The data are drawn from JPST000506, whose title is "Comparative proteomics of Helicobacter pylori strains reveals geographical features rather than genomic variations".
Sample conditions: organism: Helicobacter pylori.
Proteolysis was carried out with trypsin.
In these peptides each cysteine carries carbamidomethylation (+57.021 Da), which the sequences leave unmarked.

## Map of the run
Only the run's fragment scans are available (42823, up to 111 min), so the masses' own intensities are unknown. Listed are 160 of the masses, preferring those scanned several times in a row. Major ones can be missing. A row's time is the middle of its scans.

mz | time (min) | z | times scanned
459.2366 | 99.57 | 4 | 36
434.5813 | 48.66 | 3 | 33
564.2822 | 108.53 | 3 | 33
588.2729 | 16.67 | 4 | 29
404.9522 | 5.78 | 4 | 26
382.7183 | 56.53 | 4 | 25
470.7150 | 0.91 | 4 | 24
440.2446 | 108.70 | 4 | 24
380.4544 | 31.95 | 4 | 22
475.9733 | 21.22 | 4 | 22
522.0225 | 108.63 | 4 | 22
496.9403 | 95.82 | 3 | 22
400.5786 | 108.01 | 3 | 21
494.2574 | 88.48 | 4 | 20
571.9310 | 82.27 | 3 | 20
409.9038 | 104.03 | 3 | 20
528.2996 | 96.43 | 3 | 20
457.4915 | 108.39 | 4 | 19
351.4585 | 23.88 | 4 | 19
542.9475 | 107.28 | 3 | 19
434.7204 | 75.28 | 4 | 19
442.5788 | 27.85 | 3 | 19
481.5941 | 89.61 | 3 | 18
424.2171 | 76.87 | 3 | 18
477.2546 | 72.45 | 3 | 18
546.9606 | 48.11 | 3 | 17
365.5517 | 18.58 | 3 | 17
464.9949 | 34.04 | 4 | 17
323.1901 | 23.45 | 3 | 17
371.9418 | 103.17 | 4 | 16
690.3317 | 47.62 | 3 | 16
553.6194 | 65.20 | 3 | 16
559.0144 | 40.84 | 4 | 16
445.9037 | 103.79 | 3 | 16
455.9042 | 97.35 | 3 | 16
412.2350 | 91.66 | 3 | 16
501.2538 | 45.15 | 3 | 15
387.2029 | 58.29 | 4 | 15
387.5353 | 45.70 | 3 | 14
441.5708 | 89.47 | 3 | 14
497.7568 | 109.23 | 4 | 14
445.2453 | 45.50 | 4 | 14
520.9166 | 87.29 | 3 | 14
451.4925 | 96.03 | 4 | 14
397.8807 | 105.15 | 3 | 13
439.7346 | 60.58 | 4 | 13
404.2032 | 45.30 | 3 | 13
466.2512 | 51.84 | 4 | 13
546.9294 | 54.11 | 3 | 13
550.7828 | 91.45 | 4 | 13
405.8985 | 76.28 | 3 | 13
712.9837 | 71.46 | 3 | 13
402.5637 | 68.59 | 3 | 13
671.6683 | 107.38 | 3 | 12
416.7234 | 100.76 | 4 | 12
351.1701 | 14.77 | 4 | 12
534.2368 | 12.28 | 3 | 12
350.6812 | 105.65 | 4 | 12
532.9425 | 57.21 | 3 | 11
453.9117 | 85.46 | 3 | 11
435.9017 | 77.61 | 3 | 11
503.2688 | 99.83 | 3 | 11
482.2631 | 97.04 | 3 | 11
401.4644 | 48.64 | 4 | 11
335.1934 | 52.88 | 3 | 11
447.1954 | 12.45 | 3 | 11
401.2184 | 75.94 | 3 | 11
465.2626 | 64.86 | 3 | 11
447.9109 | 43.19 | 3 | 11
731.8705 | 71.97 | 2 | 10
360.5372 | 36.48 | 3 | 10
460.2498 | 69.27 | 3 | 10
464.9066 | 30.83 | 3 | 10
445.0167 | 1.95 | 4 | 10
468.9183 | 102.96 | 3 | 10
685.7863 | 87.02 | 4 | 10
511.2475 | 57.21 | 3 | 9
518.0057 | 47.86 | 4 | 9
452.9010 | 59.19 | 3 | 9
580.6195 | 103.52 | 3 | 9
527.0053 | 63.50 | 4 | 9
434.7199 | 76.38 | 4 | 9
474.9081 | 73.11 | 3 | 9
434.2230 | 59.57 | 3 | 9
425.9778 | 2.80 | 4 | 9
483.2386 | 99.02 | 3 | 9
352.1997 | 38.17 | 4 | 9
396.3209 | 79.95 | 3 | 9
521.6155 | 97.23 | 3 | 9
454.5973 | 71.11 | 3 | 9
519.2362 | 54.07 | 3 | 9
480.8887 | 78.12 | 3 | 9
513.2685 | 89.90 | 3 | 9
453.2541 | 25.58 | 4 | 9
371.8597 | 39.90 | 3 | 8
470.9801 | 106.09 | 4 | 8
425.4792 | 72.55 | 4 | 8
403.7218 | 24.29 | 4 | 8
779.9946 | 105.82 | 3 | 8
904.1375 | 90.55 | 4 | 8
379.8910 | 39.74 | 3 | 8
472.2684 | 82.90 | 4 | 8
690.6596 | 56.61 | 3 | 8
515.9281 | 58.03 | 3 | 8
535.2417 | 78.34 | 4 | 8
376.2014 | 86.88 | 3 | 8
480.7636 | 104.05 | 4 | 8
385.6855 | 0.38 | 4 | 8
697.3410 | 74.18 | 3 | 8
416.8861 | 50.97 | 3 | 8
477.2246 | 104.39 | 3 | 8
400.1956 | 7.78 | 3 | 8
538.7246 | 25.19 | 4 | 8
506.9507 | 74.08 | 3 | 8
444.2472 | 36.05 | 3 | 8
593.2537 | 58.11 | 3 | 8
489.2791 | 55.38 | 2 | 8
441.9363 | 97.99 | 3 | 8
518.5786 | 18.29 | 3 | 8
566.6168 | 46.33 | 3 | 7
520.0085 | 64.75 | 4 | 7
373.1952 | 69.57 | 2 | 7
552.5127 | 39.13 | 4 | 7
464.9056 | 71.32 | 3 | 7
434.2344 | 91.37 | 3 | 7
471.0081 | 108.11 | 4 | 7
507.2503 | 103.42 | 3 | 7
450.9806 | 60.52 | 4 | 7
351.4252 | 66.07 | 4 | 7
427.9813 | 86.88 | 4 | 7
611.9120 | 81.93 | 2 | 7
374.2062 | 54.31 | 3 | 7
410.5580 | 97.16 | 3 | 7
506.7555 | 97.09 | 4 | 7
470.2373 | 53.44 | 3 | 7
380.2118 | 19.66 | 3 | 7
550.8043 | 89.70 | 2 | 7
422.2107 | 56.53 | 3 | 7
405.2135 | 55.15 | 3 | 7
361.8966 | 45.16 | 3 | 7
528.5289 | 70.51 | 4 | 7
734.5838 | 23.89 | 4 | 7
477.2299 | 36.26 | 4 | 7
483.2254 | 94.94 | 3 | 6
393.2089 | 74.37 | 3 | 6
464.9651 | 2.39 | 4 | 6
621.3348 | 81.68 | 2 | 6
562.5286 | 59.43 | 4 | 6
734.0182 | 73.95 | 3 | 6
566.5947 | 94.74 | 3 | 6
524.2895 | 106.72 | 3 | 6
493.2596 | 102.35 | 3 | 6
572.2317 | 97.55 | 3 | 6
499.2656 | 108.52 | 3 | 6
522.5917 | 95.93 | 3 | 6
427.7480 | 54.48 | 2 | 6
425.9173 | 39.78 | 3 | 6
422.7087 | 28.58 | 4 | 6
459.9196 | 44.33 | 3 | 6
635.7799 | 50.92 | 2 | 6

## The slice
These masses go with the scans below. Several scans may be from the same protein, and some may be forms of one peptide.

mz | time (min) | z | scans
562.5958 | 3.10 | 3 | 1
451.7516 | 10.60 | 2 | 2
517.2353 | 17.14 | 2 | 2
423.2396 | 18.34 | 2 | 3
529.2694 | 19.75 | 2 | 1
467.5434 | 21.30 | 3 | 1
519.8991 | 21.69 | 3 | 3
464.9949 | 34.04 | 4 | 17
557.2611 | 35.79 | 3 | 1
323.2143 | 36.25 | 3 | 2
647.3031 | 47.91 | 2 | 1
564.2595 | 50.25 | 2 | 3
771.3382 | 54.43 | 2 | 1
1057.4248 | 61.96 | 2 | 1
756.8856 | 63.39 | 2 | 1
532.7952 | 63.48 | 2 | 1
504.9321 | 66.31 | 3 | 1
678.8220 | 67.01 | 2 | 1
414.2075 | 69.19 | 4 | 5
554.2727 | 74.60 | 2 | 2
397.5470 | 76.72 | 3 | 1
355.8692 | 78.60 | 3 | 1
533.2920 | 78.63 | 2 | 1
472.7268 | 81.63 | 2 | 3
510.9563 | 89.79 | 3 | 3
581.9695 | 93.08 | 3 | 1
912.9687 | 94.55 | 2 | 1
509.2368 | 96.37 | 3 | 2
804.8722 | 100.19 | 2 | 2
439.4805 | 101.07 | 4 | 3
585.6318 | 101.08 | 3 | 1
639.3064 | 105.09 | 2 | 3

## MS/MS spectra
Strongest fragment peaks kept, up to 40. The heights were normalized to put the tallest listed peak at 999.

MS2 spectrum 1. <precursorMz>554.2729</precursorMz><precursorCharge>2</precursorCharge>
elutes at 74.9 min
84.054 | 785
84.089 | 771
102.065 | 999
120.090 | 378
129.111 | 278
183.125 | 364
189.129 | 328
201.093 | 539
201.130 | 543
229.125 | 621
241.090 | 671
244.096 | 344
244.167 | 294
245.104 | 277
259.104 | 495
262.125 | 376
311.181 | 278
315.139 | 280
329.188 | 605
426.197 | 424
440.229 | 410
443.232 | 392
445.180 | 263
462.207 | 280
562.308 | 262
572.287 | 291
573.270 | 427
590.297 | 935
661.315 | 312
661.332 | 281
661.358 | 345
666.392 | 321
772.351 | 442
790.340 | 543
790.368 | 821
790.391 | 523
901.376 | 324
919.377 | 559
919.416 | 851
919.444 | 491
Suggested sequence: KAENFAEEVA
Estimated probability: 0.99
Protein: Elongation factor Ts (tsf, P55975)
Assignments: 329.188 b3 | 443.232 b4 | 590.297 b5 | 661.332 b6 | 790.368 b7 | 919.416 b8 | 426.197 b4-NH3 | 572.287 b5-H2O | 573.270 b5-NH3 | 772.351 b7-H2O

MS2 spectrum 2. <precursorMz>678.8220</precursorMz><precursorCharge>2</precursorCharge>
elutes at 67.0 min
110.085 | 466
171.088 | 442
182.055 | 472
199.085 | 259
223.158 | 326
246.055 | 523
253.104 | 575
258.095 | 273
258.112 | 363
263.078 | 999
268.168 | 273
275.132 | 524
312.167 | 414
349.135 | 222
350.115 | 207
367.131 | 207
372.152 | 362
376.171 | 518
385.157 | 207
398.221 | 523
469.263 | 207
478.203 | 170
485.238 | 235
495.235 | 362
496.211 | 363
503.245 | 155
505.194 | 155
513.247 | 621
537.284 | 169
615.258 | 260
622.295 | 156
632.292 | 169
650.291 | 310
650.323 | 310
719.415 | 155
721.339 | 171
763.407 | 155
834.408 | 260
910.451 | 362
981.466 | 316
Suggested sequence: DM[+15.9949]LAFIHHNDK
Estimated probability: 0.50
Next best: DM[+15.9949]LAFIHHDNK (0.10)
Assignments for the first candidate: 513.247 y4 | 650.291 y5 | 910.451 y7 | 981.466 b8 | 495.235 y4-H2O | 496.211 y4-NH3 | 632.292 y5-H2O

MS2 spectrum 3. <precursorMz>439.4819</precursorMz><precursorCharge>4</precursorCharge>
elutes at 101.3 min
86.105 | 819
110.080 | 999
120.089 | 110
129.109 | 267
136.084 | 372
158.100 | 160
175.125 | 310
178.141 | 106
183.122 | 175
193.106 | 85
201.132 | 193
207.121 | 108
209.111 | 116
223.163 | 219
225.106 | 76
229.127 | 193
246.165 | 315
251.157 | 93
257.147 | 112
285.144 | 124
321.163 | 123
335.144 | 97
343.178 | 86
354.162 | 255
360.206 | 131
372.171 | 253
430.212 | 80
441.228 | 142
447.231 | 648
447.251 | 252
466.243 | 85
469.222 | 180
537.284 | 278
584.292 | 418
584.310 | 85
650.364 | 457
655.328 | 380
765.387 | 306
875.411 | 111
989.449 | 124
Suggested sequence: APSFHIINGYAHSNAR
Estimated probability: 0.90
Protein: a variant or close relative of Elongation factor Ts (tsf, P55975)
Assignments: 447.231 y4 | 584.292 y5 | 655.328 y6 | 875.411 y8 | 989.449 y9 | 229.127 y2-NH3 | 343.178 y3-NH3 | 430.212 y4-NH3 | 469.222 internal PSFH

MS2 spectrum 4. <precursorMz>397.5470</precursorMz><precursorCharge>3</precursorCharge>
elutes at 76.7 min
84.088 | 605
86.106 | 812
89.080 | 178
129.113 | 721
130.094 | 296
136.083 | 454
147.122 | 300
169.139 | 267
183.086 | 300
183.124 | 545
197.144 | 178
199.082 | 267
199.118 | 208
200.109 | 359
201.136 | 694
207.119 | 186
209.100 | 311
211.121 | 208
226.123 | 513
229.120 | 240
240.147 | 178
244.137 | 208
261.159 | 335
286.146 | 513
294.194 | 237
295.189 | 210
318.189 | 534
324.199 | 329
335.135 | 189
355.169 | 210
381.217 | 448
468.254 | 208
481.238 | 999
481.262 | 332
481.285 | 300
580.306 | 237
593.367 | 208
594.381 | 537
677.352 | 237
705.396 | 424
Suggested sequence: EVLGDPVYGNK
Estimated probability: 0.98
Protein: Small ribosomal subunit protein uS7 (rpsG, P66609)
Assignments: 261.159 y2 | 481.238 y4 | 580.306 y5 | 677.352 y6 | 229.120 b2 | 381.217 b4-H2O

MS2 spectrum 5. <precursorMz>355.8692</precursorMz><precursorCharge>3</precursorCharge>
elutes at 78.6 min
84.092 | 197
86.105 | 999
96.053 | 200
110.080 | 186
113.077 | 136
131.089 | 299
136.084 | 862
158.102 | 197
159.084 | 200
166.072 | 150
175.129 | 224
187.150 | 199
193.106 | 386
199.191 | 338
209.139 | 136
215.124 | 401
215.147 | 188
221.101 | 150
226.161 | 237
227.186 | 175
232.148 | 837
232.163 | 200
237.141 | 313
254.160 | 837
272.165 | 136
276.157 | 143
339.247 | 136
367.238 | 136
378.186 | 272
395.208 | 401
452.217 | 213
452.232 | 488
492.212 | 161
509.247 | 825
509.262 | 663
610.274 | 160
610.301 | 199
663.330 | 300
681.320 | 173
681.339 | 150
Suggested sequence: GTLLATGGYGR
Estimated probability: 0.99
Protein: Fumarate reductase flavoprotein subunit (frdA, Q9ZMP0)
Assignments: 395.208 y3 | 452.232 y4 | 509.247 y5 | 610.301 y6 | 681.339 y7 | 272.165 b3 | 378.186 y3-NH3 | 663.330 y7-H2O | 367.238 b4-H2O

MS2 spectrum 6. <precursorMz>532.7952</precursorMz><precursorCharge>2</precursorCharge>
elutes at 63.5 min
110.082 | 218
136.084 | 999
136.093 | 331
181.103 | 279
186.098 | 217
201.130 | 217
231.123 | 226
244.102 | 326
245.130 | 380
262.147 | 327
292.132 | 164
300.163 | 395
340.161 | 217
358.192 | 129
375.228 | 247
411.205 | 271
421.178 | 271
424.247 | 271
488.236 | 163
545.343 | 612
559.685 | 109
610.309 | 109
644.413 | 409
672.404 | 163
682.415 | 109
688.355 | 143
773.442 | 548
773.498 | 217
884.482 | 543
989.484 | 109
Suggested sequence: YQEVAVISR
Estimated probability: 0.80
Next best: YQEVAIVSR (0.20)
Protein: Tetraacyldisaccharide 4'-kinase (lpxK, A0ABD7CB72), if the peptide is right
Assignments for the first candidate: 262.147 y2 | 375.228 y3 | 545.343 y5 | 644.413 y6 | 773.442 y7 | 292.132 b2 | 421.178 b3 | 884.482 y8-NH3

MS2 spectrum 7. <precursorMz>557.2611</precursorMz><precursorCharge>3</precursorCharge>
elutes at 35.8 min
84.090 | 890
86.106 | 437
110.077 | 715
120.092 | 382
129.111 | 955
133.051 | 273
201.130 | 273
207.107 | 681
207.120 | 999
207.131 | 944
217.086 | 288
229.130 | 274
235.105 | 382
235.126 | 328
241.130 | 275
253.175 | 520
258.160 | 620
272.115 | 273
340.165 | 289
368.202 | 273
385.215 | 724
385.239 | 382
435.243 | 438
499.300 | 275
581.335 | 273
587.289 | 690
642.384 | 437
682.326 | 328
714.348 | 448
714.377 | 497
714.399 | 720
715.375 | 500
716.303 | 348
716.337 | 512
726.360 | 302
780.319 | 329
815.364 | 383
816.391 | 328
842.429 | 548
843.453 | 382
Suggested sequence: LRDLTDAGM[+15.9949]MDCKK
Estimated probability: 0.50
Next best: LRDLTDAGMM[+15.9949]DCKK (0.40)
Protein: Elongation factor Ts (tsf, P55975)
Assignments for the first candidate: 435.243 y3 | 385.215 b3 | 714.377 b6 | 842.429 b8 | 581.335 b5-H2O

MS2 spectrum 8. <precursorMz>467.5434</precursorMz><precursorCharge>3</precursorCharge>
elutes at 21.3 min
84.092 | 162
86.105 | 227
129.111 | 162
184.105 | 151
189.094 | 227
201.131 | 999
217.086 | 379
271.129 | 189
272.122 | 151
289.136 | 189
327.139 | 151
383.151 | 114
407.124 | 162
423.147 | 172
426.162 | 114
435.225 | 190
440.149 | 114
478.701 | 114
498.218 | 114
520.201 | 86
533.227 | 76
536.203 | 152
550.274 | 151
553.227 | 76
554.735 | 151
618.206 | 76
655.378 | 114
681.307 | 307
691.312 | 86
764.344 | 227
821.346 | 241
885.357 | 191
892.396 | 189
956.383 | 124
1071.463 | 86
Suggested sequence: DLTDAGM[+15.9949]MDCKK
Estimated probability: 0.70
Next best: DLTDAGMM[+15.9949]DCKK (0.15)
Protein: Elongation factor Ts (tsf, P55975)
Assignments for the first candidate: 550.274 y4 | 681.307 y5 | 885.357 y7 | 956.383 y8 | 478.701 y8^2 | 533.227 y4-NH3 | 892.396 y8-CH4SO | 498.218 b5-H2O

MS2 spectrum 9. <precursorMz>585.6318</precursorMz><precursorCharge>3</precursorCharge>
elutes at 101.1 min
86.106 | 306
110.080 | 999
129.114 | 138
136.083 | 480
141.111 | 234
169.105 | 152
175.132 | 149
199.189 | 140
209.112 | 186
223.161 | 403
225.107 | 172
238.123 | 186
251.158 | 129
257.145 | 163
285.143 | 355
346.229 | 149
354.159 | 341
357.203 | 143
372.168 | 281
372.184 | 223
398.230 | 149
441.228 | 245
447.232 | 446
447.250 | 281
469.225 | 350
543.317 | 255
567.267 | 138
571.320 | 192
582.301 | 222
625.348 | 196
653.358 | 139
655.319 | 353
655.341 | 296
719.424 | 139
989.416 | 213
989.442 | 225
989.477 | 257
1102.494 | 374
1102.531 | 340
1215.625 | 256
The same neutral mass as scan 3, at another charge and at about the same time. The peaks in common include scan 3's y4, y6 and y9.
Suggested sequence: APSFHIINGYAHSNAR
Estimated probability: 0.90
Protein: a variant or close relative of Elongation factor Ts (tsf, P55975)
Assignments: 447.232 y4 | 655.319 y6 | 989.442 y9 | 1102.531 y10 | 1215.625 y11 | 567.267 y5-NH3 | 238.123 b3-H2O | 129.114 R immonium

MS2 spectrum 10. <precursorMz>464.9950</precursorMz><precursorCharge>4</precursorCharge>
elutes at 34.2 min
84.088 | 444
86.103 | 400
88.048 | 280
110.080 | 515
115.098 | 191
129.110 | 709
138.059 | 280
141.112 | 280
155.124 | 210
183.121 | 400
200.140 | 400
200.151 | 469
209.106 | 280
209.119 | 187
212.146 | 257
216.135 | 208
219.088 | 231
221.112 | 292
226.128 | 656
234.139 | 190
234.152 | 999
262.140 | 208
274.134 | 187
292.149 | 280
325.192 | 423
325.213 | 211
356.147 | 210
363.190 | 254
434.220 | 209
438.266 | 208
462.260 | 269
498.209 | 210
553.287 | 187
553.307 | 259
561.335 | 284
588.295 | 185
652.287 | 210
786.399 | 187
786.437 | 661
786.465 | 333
Suggested sequence: NIAM[+15.9949]HAAAM[+15.9949]KPQVLDSK
Estimated probability: 0.60
Protein: a variant or close relative of Elongation factor Ts (tsf, P55975), if the peptide is right
Assignments: 462.260 y4 | 561.335 y5 | 786.437 y7 | 216.135 y2-H2O | 200.140 a2

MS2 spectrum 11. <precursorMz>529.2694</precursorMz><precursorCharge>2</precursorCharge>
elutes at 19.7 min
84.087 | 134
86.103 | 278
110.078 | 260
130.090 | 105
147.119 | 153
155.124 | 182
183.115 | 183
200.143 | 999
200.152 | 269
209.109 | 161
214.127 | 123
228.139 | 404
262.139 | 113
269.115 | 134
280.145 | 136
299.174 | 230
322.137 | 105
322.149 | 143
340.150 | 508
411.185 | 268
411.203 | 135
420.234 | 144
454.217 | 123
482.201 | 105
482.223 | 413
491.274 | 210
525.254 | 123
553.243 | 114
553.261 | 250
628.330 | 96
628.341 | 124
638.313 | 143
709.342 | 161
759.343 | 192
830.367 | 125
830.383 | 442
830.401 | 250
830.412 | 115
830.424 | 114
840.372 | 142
Suggested sequence: NIAMHAAAMK
Estimated probability: 0.90
Protein: Elongation factor Ts (tsf, P55975)
Assignments: 420.234 y4 | 491.274 y5 | 628.330 y6 | 830.401 y8 | 228.139 b2 | 299.174 b3 | 638.313 b6 | 709.342 b7 | 200.143 a2

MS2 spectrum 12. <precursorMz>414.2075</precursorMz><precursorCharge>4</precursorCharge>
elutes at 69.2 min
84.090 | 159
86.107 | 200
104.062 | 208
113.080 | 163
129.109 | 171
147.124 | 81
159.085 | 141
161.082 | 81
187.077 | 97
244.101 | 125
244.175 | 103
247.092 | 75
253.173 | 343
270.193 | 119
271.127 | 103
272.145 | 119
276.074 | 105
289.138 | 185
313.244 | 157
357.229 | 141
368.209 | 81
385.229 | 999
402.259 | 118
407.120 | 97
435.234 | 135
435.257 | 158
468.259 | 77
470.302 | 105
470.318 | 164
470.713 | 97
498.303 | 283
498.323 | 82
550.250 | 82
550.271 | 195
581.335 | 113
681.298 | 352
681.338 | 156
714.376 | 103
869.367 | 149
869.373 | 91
Suggested sequence: LRDLTDAGMMDCKK
Estimated probability: 0.99
Protein: Elongation factor Ts (tsf, P55975)
Assignments: 435.234 y3 | 550.271 y4 | 681.298 y5 | 869.367 y7 | 470.713 y8^2 | 270.193 b2 | 498.303 b4 | 714.376 b6 | 581.335 b5-H2O | 357.229 a3

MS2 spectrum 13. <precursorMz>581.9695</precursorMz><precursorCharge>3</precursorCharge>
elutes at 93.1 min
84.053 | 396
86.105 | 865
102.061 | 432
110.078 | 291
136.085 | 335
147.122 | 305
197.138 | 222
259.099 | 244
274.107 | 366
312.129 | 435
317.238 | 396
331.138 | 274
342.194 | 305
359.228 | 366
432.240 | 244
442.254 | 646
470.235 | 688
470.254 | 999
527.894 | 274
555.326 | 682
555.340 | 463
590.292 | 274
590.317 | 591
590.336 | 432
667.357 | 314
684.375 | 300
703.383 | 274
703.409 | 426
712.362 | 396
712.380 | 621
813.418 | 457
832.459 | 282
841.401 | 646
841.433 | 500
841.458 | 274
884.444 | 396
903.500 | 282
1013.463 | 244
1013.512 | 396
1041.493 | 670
Suggested sequence: RNAQIEEAELGTDGIK
Estimated probability: 0.90
Protein: Antibiotic ABC transporter permease (BB468_02150, A0AB36S1F0)
Assignments: 432.240 y4 | 590.317 y6 | 703.409 y7 | 832.459 y8 | 903.500 y9 | 342.194 b3 | 470.254 b4 | 712.380 b6 | 841.401 b7 | 1041.493 b9 | 442.254 a4 | 1013.512 a9 | 274.107 internal GTD

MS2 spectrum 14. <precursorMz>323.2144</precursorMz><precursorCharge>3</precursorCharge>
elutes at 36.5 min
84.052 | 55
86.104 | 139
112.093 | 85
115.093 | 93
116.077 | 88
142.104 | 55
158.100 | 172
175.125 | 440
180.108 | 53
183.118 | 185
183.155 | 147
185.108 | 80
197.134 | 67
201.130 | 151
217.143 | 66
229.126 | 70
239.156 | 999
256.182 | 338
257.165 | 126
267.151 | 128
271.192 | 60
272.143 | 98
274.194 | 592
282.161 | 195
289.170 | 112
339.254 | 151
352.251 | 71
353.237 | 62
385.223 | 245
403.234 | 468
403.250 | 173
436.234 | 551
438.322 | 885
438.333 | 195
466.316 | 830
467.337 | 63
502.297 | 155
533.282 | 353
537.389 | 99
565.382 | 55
Suggested sequence: VRPLVEVR
Estimated probability: 0.90
Protein: Small ribosomal subunit protein uS7 (rpsG, P66609)
Assignments: 403.234 y3 | 502.297 y4 | 256.182 b2 | 353.237 b3 | 466.316 b4 | 565.382 b5 | 257.165 y2-NH3 | 385.223 y3-H2O | 239.156 b2-NH3 | 274.194 b5-H2O^2 | 438.322 a4 | 537.389 a5

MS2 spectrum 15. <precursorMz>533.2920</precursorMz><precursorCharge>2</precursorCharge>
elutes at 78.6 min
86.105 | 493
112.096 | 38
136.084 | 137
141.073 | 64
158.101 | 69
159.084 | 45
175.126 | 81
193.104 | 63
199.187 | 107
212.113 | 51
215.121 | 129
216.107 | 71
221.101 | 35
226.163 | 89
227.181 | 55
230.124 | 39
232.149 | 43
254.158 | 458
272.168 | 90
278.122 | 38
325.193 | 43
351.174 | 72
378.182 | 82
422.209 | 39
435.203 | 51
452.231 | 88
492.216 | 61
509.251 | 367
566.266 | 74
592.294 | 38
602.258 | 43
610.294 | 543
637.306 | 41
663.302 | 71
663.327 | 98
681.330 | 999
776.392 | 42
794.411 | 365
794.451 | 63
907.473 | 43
The same neutral mass as scan 5, in a different charge state and at about the same time. Recurring here: scan 5's y4, y5, y6 and y7.
Suggested sequence: GTLLATGGYGR
Estimated probability: 0.99
Protein: Fumarate reductase flavoprotein subunit (frdA, Q9ZMP0)
Assignments: 452.231 y4 | 509.251 y5 | 610.294 y6 | 681.330 y7 | 794.411 y8 | 378.182 y3-NH3 | 435.203 y4-NH3 | 492.216 y5-NH3 | 592.294 y6-H2O | 663.327 y7-H2O | 776.392 y8-H2O

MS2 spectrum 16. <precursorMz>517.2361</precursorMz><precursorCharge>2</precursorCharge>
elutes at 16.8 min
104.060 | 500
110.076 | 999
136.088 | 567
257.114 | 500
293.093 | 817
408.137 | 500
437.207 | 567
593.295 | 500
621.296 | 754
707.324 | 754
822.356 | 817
Suggested sequence: NPDNGVMMR
Estimated probability: 0.99
Protein: tRNA hydroxylation protein P (trhP, P56113)
Assignments: 437.207 y3 | 593.295 y5 | 707.324 y6 | 822.356 y7

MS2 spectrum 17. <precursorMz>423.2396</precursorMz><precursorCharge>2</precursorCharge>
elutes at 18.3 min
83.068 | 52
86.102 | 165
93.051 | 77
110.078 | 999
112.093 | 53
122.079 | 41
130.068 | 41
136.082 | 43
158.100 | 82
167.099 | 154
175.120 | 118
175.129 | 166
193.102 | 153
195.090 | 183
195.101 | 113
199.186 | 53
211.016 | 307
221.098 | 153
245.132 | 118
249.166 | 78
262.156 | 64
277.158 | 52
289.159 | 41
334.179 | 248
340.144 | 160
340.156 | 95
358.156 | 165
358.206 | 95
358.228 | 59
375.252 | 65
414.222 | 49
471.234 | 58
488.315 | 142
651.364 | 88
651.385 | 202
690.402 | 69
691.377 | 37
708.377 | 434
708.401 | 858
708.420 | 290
Suggested sequence: HGYILSR
Estimated probability: 0.99
Protein: Fumarate reductase flavoprotein subunit (frdA, Q9ZMP0)
Assignments: 175.120 y1 | 488.315 y4 | 651.385 y5 | 708.401 y6 | 195.090 b2 | 358.156 b3 | 471.234 b4 | 358.206 y3-NH3 | 690.402 y6-H2O | 691.377 y6-NH3 | 340.144 b3-H2O | 414.222 p-H2O^2 | 334.179 internal GYI

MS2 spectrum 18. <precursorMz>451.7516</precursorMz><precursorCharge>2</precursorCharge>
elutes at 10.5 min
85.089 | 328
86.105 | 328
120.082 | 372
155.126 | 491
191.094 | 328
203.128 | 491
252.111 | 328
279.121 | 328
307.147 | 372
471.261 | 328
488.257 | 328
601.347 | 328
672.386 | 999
Suggested sequence: VMAINQAR
Estimated probability: 0.90
Protein: Dihydroorotase (EGM89_03305, A0AB74KLT3)
Assignments: 488.257 y4 | 601.347 y5 | 672.386 y6

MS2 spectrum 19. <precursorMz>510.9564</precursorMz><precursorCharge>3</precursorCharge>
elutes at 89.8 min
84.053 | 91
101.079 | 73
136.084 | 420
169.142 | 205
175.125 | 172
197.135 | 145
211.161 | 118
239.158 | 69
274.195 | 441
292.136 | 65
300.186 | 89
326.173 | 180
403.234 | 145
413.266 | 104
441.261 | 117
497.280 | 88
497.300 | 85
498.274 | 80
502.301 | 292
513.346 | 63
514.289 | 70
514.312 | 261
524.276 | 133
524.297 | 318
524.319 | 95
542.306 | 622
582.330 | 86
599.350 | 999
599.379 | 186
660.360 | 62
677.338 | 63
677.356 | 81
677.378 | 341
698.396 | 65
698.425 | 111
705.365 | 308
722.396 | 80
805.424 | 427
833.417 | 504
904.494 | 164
Suggested sequence: RVGGATYQVPVEVR
Estimated probability: 0.99
Protein: Small ribosomal subunit protein uS7 (rpsG, P66609)
Assignments: 403.234 y3 | 502.301 y4 | 599.350 y5 | 698.425 y6 | 441.261 b5 | 542.306 b6 | 705.365 b7 | 833.417 b8 | 582.330 y5-NH3 | 524.297 b6-H2O | 413.266 a5 | 514.312 a6 | 677.378 a7 | 326.173 internal PVE

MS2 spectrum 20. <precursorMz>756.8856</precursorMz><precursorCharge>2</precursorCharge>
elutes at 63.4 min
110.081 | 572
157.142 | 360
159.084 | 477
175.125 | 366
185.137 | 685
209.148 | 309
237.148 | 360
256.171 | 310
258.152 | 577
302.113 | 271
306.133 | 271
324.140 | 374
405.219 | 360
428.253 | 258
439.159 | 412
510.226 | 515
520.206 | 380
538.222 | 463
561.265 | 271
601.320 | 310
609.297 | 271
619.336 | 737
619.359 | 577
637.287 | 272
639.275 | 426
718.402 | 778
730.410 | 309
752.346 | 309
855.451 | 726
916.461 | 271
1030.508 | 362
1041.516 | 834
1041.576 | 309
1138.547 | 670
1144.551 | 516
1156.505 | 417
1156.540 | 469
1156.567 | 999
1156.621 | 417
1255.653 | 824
Suggested sequence: SAVVN[+0.9840]GEHVTITER
Estimated probability: 0.40
Protein: a variant or close relative of Fumarate reductase flavoprotein subunit (frdA, Q9ZMP0), if the peptide is right
Assignments: 619.336 y5 | 718.402 y6 | 1041.516 y9 | 1156.567 y10 | 601.320 y5-H2O | 1138.547 y10-H2O | 439.159 internal N[+0.9840]GEH

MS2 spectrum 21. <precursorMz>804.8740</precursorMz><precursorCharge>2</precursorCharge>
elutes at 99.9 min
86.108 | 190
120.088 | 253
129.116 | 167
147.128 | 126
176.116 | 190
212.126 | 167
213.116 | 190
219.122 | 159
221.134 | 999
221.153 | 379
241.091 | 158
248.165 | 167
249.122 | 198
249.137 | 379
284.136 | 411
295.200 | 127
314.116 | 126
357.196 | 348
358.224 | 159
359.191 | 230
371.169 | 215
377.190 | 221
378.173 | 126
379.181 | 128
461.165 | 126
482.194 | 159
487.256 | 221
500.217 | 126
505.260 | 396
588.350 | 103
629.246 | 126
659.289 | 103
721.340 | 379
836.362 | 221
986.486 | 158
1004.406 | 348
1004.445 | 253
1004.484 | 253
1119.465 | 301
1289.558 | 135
Suggested sequence: TFAGIDPADSEEQTK
Estimated probability: 0.99
Protein: Fumarate reductase flavoprotein subunit (frdA, Q9ZMP0)
Assignments: 248.165 y2 | 505.260 y4 | 721.340 y6 | 836.362 y7 | 1004.445 y9 | 1119.465 y10 | 249.122 b2 | 359.191 y3-NH3 | 487.256 y4-H2O

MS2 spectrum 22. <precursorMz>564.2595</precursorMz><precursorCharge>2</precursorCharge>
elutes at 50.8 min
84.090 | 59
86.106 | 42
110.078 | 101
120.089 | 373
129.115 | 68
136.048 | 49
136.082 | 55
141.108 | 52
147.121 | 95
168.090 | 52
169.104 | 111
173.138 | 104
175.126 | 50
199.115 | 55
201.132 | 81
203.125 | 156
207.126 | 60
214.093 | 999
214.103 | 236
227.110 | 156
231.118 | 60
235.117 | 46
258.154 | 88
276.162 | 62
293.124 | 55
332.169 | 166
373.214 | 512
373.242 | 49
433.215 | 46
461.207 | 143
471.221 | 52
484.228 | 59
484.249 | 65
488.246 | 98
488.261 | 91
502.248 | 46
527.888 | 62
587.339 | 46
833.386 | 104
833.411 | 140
Suggested sequence: FM[+15.9949]PAYEPEK
Estimated probability: 0.90
Protein: Fumarate reductase flavoprotein subunit (frdA, Q9ZMP0)
Assignments: 373.214 y3 | 502.248 y4 | 833.411 y7 | 484.249 y4-H2O

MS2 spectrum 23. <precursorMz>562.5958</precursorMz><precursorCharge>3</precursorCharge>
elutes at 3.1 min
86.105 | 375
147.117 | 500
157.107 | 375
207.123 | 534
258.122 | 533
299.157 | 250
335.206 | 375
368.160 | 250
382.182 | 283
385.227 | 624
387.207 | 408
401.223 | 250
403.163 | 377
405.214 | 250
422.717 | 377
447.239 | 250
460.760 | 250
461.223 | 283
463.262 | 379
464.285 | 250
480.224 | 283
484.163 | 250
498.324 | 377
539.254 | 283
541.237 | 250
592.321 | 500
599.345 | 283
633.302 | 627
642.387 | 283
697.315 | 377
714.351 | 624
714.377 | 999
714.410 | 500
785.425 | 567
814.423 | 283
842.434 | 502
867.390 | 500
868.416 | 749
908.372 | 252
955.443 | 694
Suggested sequence: LRDLTDAGM[+15.9949]M[+15.9949]DCKK
Estimated probability: 0.90
Protein: Elongation factor Ts (tsf, P55975)
Assignments: 599.345 b5 | 714.377 b6 | 785.425 b7 | 842.434 b8 | 633.302 y5-CH4SO

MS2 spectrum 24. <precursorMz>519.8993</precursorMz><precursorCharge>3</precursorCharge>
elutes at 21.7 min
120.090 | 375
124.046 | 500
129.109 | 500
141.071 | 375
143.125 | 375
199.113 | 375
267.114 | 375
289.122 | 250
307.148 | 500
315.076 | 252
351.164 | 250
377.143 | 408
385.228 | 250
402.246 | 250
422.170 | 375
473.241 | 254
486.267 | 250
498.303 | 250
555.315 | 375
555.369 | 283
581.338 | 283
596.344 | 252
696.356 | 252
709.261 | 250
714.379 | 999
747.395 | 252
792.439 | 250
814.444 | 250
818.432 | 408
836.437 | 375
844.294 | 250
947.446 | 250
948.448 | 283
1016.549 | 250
Suggested sequence: LRDLTDAGM[+15.9949]M[+15.9949]DCK
Estimated probability: 0.90
Protein: Elongation factor Ts (tsf, P55975)
Assignments: 422.170 y3 | 844.294 y7 | 498.303 b4 | 714.379 b6 | 709.261 y6-CH4SO | 581.338 b5-H2O | 486.267 internal RDLT

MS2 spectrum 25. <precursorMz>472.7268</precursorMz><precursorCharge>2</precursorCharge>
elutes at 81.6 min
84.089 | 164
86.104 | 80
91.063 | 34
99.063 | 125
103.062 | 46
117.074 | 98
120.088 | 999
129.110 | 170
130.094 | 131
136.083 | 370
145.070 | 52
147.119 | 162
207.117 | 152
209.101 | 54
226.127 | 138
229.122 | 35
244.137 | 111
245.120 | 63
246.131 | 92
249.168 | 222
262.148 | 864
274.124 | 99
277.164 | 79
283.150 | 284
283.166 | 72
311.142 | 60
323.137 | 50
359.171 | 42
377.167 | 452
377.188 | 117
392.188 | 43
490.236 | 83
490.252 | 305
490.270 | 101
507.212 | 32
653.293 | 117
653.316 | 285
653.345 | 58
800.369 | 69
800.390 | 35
Suggested sequence: GSFYLDDK
Estimated probability: 0.99
Protein: Biopolymer transporter ExbD (F7218_03230, A0A0K9MPI7)
Assignments: 377.167 y3 | 490.252 y4 | 653.316 y5 | 800.390 y6 | 392.188 y6-NH3^2

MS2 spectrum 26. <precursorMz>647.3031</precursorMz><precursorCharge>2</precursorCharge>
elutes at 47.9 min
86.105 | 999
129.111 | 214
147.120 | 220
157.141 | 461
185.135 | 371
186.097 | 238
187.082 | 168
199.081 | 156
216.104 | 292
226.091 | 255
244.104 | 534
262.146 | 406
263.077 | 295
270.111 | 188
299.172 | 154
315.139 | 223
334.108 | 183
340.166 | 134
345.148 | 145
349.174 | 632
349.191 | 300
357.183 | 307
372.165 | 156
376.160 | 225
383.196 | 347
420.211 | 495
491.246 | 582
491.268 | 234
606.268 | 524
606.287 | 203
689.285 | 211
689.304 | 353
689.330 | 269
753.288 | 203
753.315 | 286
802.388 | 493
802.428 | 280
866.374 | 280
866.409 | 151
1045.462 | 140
Suggested sequence: LANELM[+15.9949]DAASDK
Estimated probability: 0.99
Protein: Small ribosomal subunit protein uS7 (rpsG, P66609)
Assignments: 262.146 y2 | 349.174 y3 | 420.211 y4 | 491.246 y5 | 606.268 y6 | 753.315 y7 | 866.409 y8 | 299.172 b3 | 334.108 internal M[+15.9949]DA

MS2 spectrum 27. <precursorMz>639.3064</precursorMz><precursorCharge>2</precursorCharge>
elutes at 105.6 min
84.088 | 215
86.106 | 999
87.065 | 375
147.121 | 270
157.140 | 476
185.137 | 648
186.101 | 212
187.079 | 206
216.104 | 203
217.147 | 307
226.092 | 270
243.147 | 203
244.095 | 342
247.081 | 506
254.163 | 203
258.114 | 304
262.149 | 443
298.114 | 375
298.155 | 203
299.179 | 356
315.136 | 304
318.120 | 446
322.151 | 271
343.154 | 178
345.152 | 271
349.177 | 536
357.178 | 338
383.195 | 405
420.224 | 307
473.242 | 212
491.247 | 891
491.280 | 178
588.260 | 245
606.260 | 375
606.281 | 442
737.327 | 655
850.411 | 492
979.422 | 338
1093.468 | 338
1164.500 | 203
Compared with scan 26, the neutral mass is about 15.99 Da lighter. Recurring here: scan 26's b3, y3, y5 and y6. Shifted by that mass: that scan's y7 to 737.327, y8 to 850.411.
Suggested sequence: LANELMDAASDK
Estimated probability: 0.99
Protein: Small ribosomal subunit protein uS7 (rpsG, P66609)
Assignments: 349.177 y3 | 491.247 y5 | 606.281 y6 | 737.327 y7 | 850.411 y8 | 979.422 y9 | 1093.468 y10 | 1164.500 y11 | 299.179 b3 | 473.242 y5-H2O | 588.260 y6-H2O | 357.178 internal NEL

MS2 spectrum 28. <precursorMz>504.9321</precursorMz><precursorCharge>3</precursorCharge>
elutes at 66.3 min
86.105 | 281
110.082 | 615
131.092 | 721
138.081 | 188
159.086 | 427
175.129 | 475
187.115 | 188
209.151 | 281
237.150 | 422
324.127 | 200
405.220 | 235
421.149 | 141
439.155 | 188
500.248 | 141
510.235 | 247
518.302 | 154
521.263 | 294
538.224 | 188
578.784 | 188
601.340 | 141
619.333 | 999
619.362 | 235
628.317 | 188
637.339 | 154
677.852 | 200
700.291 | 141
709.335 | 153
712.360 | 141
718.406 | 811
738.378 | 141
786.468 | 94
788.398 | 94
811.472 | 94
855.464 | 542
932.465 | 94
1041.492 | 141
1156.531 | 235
Suggested sequence: SAVVN[+0.9840]GEHVTITER
Estimated probability: 0.98
Protein: a variant or close relative of Fumarate reductase flavoprotein subunit (frdA, Q9ZMP0)
Assignments: 518.302 y4 | 619.333 y5 | 718.406 y6 | 855.464 y7 | 521.263 y9^2 | 578.784 y10^2 | 628.317 y11^2 | 677.852 y12^2 | 601.340 y5-H2O | 324.127 internal GEH | 439.155 internal N[+0.9840]GEH

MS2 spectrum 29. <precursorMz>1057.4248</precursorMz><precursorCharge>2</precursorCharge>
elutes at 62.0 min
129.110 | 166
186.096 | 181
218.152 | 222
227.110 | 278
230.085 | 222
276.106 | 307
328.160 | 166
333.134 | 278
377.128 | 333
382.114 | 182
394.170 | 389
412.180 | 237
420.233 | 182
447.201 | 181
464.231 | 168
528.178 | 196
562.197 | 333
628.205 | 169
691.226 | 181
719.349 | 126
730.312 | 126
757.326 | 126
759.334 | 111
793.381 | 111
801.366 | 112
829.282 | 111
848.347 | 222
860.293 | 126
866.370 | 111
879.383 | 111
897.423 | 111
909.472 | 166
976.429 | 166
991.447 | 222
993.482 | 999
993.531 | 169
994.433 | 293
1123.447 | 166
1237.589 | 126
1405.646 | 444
Suggested sequence: DNM[+15.9949]QGM[+15.9949]PANEPEYGQAMAK
Estimated probability: 0.90
Protein: a variant or close relative of Fumarate reductase flavoprotein subunit (frdA, Q9ZMP0)
Assignments: 218.152 y2 | 420.233 y4 | 897.423 y8 | 1405.646 y13 | 562.197 b5 | 691.226 b6-H2O | 860.293 b8-NH3

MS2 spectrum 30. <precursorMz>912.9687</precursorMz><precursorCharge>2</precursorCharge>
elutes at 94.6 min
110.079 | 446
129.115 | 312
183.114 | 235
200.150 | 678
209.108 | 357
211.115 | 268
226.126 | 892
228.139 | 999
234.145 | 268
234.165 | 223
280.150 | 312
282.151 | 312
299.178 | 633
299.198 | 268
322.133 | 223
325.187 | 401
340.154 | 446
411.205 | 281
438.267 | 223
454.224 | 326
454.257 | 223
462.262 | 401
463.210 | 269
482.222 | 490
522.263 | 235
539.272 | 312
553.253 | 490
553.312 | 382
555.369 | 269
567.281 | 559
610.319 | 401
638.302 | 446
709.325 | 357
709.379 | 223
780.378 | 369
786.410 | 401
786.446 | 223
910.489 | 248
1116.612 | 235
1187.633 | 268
Suggested sequence: NIAMHAAAMKPQVLDSK
Estimated probability: 0.90
Protein: a variant or close relative of Elongation factor Ts (tsf, P55975)
Assignments: 234.145 y2 | 462.262 y4 | 786.446 y7 | 1116.612 y10 | 1187.633 y11 | 567.281 b5 | 638.302 b6 | 780.378 b8 | 610.319 a6

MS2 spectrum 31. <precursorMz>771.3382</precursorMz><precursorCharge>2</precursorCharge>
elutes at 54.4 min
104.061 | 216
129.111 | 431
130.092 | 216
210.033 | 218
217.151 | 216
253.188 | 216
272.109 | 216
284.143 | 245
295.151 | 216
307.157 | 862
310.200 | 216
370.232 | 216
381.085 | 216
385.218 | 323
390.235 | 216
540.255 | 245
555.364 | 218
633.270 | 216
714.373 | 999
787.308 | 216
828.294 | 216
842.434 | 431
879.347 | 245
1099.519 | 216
Suggested sequence: LRDLTDAGMM[+15.9949]DCK
Estimated probability: 0.70
Next best: LRDLTDAGM[+15.9949]MDCK (0.15)
Protein: Elongation factor Ts (tsf, P55975)
Assignments for the first candidate: 828.294 y7 | 385.218 b3 | 714.373 b6 | 842.434 b8

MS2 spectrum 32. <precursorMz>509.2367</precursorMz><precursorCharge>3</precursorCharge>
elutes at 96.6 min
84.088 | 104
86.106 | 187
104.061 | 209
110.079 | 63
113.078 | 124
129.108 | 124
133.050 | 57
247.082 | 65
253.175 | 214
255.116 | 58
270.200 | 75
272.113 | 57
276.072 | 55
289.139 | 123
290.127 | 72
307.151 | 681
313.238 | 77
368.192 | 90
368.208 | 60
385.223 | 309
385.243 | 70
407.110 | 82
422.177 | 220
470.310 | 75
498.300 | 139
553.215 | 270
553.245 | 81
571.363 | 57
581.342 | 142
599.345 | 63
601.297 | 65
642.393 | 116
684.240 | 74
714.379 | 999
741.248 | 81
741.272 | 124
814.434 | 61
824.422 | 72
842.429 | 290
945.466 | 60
Compared with scan 24, the neutral mass is about 31.99 Da lighter. Recurring here: scan 24's b4, b6 and y3.
Suggested sequence: LRDLTDAGMMDCK
Estimated probability: 0.99
Protein: Elongation factor Ts (tsf, P55975)
Assignments: 422.177 y3 | 553.215 y4 | 684.240 y5 | 741.272 y6 | 385.223 b3 | 498.300 b4 | 599.345 b5 | 714.379 b6 | 842.429 b8 | 368.192 b3-NH3 | 581.342 b5-H2O | 824.422 b8-H2O | 470.310 a4

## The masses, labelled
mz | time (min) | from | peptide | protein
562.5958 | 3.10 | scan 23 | LRDLTDAGM[+15.9949]M[+15.9949]DCKK | tsf
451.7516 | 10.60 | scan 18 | VMAINQAR | Dihydroorotase (A0AB74KLT3)
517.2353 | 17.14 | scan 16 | NPDNGVMMR | trhP
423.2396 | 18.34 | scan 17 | HGYILSR | frdA
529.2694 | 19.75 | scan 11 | NIAMHAAAMK | tsf
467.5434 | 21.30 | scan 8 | DLTDAGM[+15.9949]MDCKK (site uncertain) | tsf
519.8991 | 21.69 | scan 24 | LRDLTDAGM[+15.9949]M[+15.9949]DCK | tsf
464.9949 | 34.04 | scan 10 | NIAM[+15.9949]HAAAM[+15.9949]KPQVLDSK (uncertain) | a variant or close relative of tsf, if the peptide is right
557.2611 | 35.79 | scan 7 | LRDLTDAGM[+15.9949]MDCKK (site uncertain) | tsf
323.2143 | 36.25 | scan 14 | VRPLVEVR | rpsG
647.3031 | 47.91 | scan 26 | LANELM[+15.9949]DAASDK | rpsG
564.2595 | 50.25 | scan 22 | FM[+15.9949]PAYEPEK | frdA
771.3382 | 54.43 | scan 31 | LRDLTDAGMM[+15.9949]DCK (site uncertain) | tsf
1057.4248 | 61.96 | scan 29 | DNM[+15.9949]QGM[+15.9949]PANEPEYGQAMAK | a variant or close relative of frdA
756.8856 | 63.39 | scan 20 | SAVVN[+0.9840]GEHVTITER (only a guess) | a variant or close relative of frdA, if the peptide is right
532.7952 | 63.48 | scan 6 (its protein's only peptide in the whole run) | YQEVAVISR (uncertain) | lpxK, if the peptide is right (rests on one peptide)
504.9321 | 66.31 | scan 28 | SAVVN[+0.9840]GEHVTITER | a variant or close relative of frdA
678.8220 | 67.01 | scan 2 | DM[+15.9949]LAFIHHNDK (uncertain) | -
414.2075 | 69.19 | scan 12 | LRDLTDAGMMDCKK | tsf
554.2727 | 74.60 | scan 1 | KAENFAEEVA | tsf
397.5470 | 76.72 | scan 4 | EVLGDPVYGNK | rpsG
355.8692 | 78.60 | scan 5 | GTLLATGGYGR | frdA
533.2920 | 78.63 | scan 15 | GTLLATGGYGR | frdA
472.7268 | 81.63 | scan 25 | GSFYLDDK | Biopolymer transporter ExbD (A0A0K9MPI7)
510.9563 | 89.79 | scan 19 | RVGGATYQVPVEVR | rpsG
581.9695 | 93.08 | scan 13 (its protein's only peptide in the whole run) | RNAQIEEAELGTDGIK | Antibiotic ABC transporter permease (A0AB36S1F0) (rests on one peptide)
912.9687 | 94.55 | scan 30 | NIAMHAAAMKPQVLDSK | a variant or close relative of tsf
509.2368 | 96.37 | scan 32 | LRDLTDAGMMDCK | tsf
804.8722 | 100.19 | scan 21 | TFAGIDPADSEEQTK | frdA
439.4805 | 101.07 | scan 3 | APSFHIINGYAHSNAR | a variant or close relative of tsf
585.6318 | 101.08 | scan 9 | APSFHIINGYAHSNAR | a variant or close relative of tsf
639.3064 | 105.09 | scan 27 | LANELMDAASDK | rpsG

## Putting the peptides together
- Scans 1, 3, 7, 8, 9, 11, 12, 23, 24, 30, 31 and 32: 7 peptides of Elongation factor Ts (tsf, P55975) or of its close relatives. Scan 10 may belong here too.
- Scans 4, 14, 19, 26 and 27: 4 peptides of Small ribosomal subunit protein uS7 (rpsG, P66609). These scans cover residues 10-20, 68-75, 78-91 and 119-130 of its 155 residues.
- Scans 5, 15, 17, 21, 22, 28 and 29: 6 peptides of Fumarate reductase flavoprotein subunit (frdA, Q9ZMP0) or of its close relatives. Scan 20 may belong here too.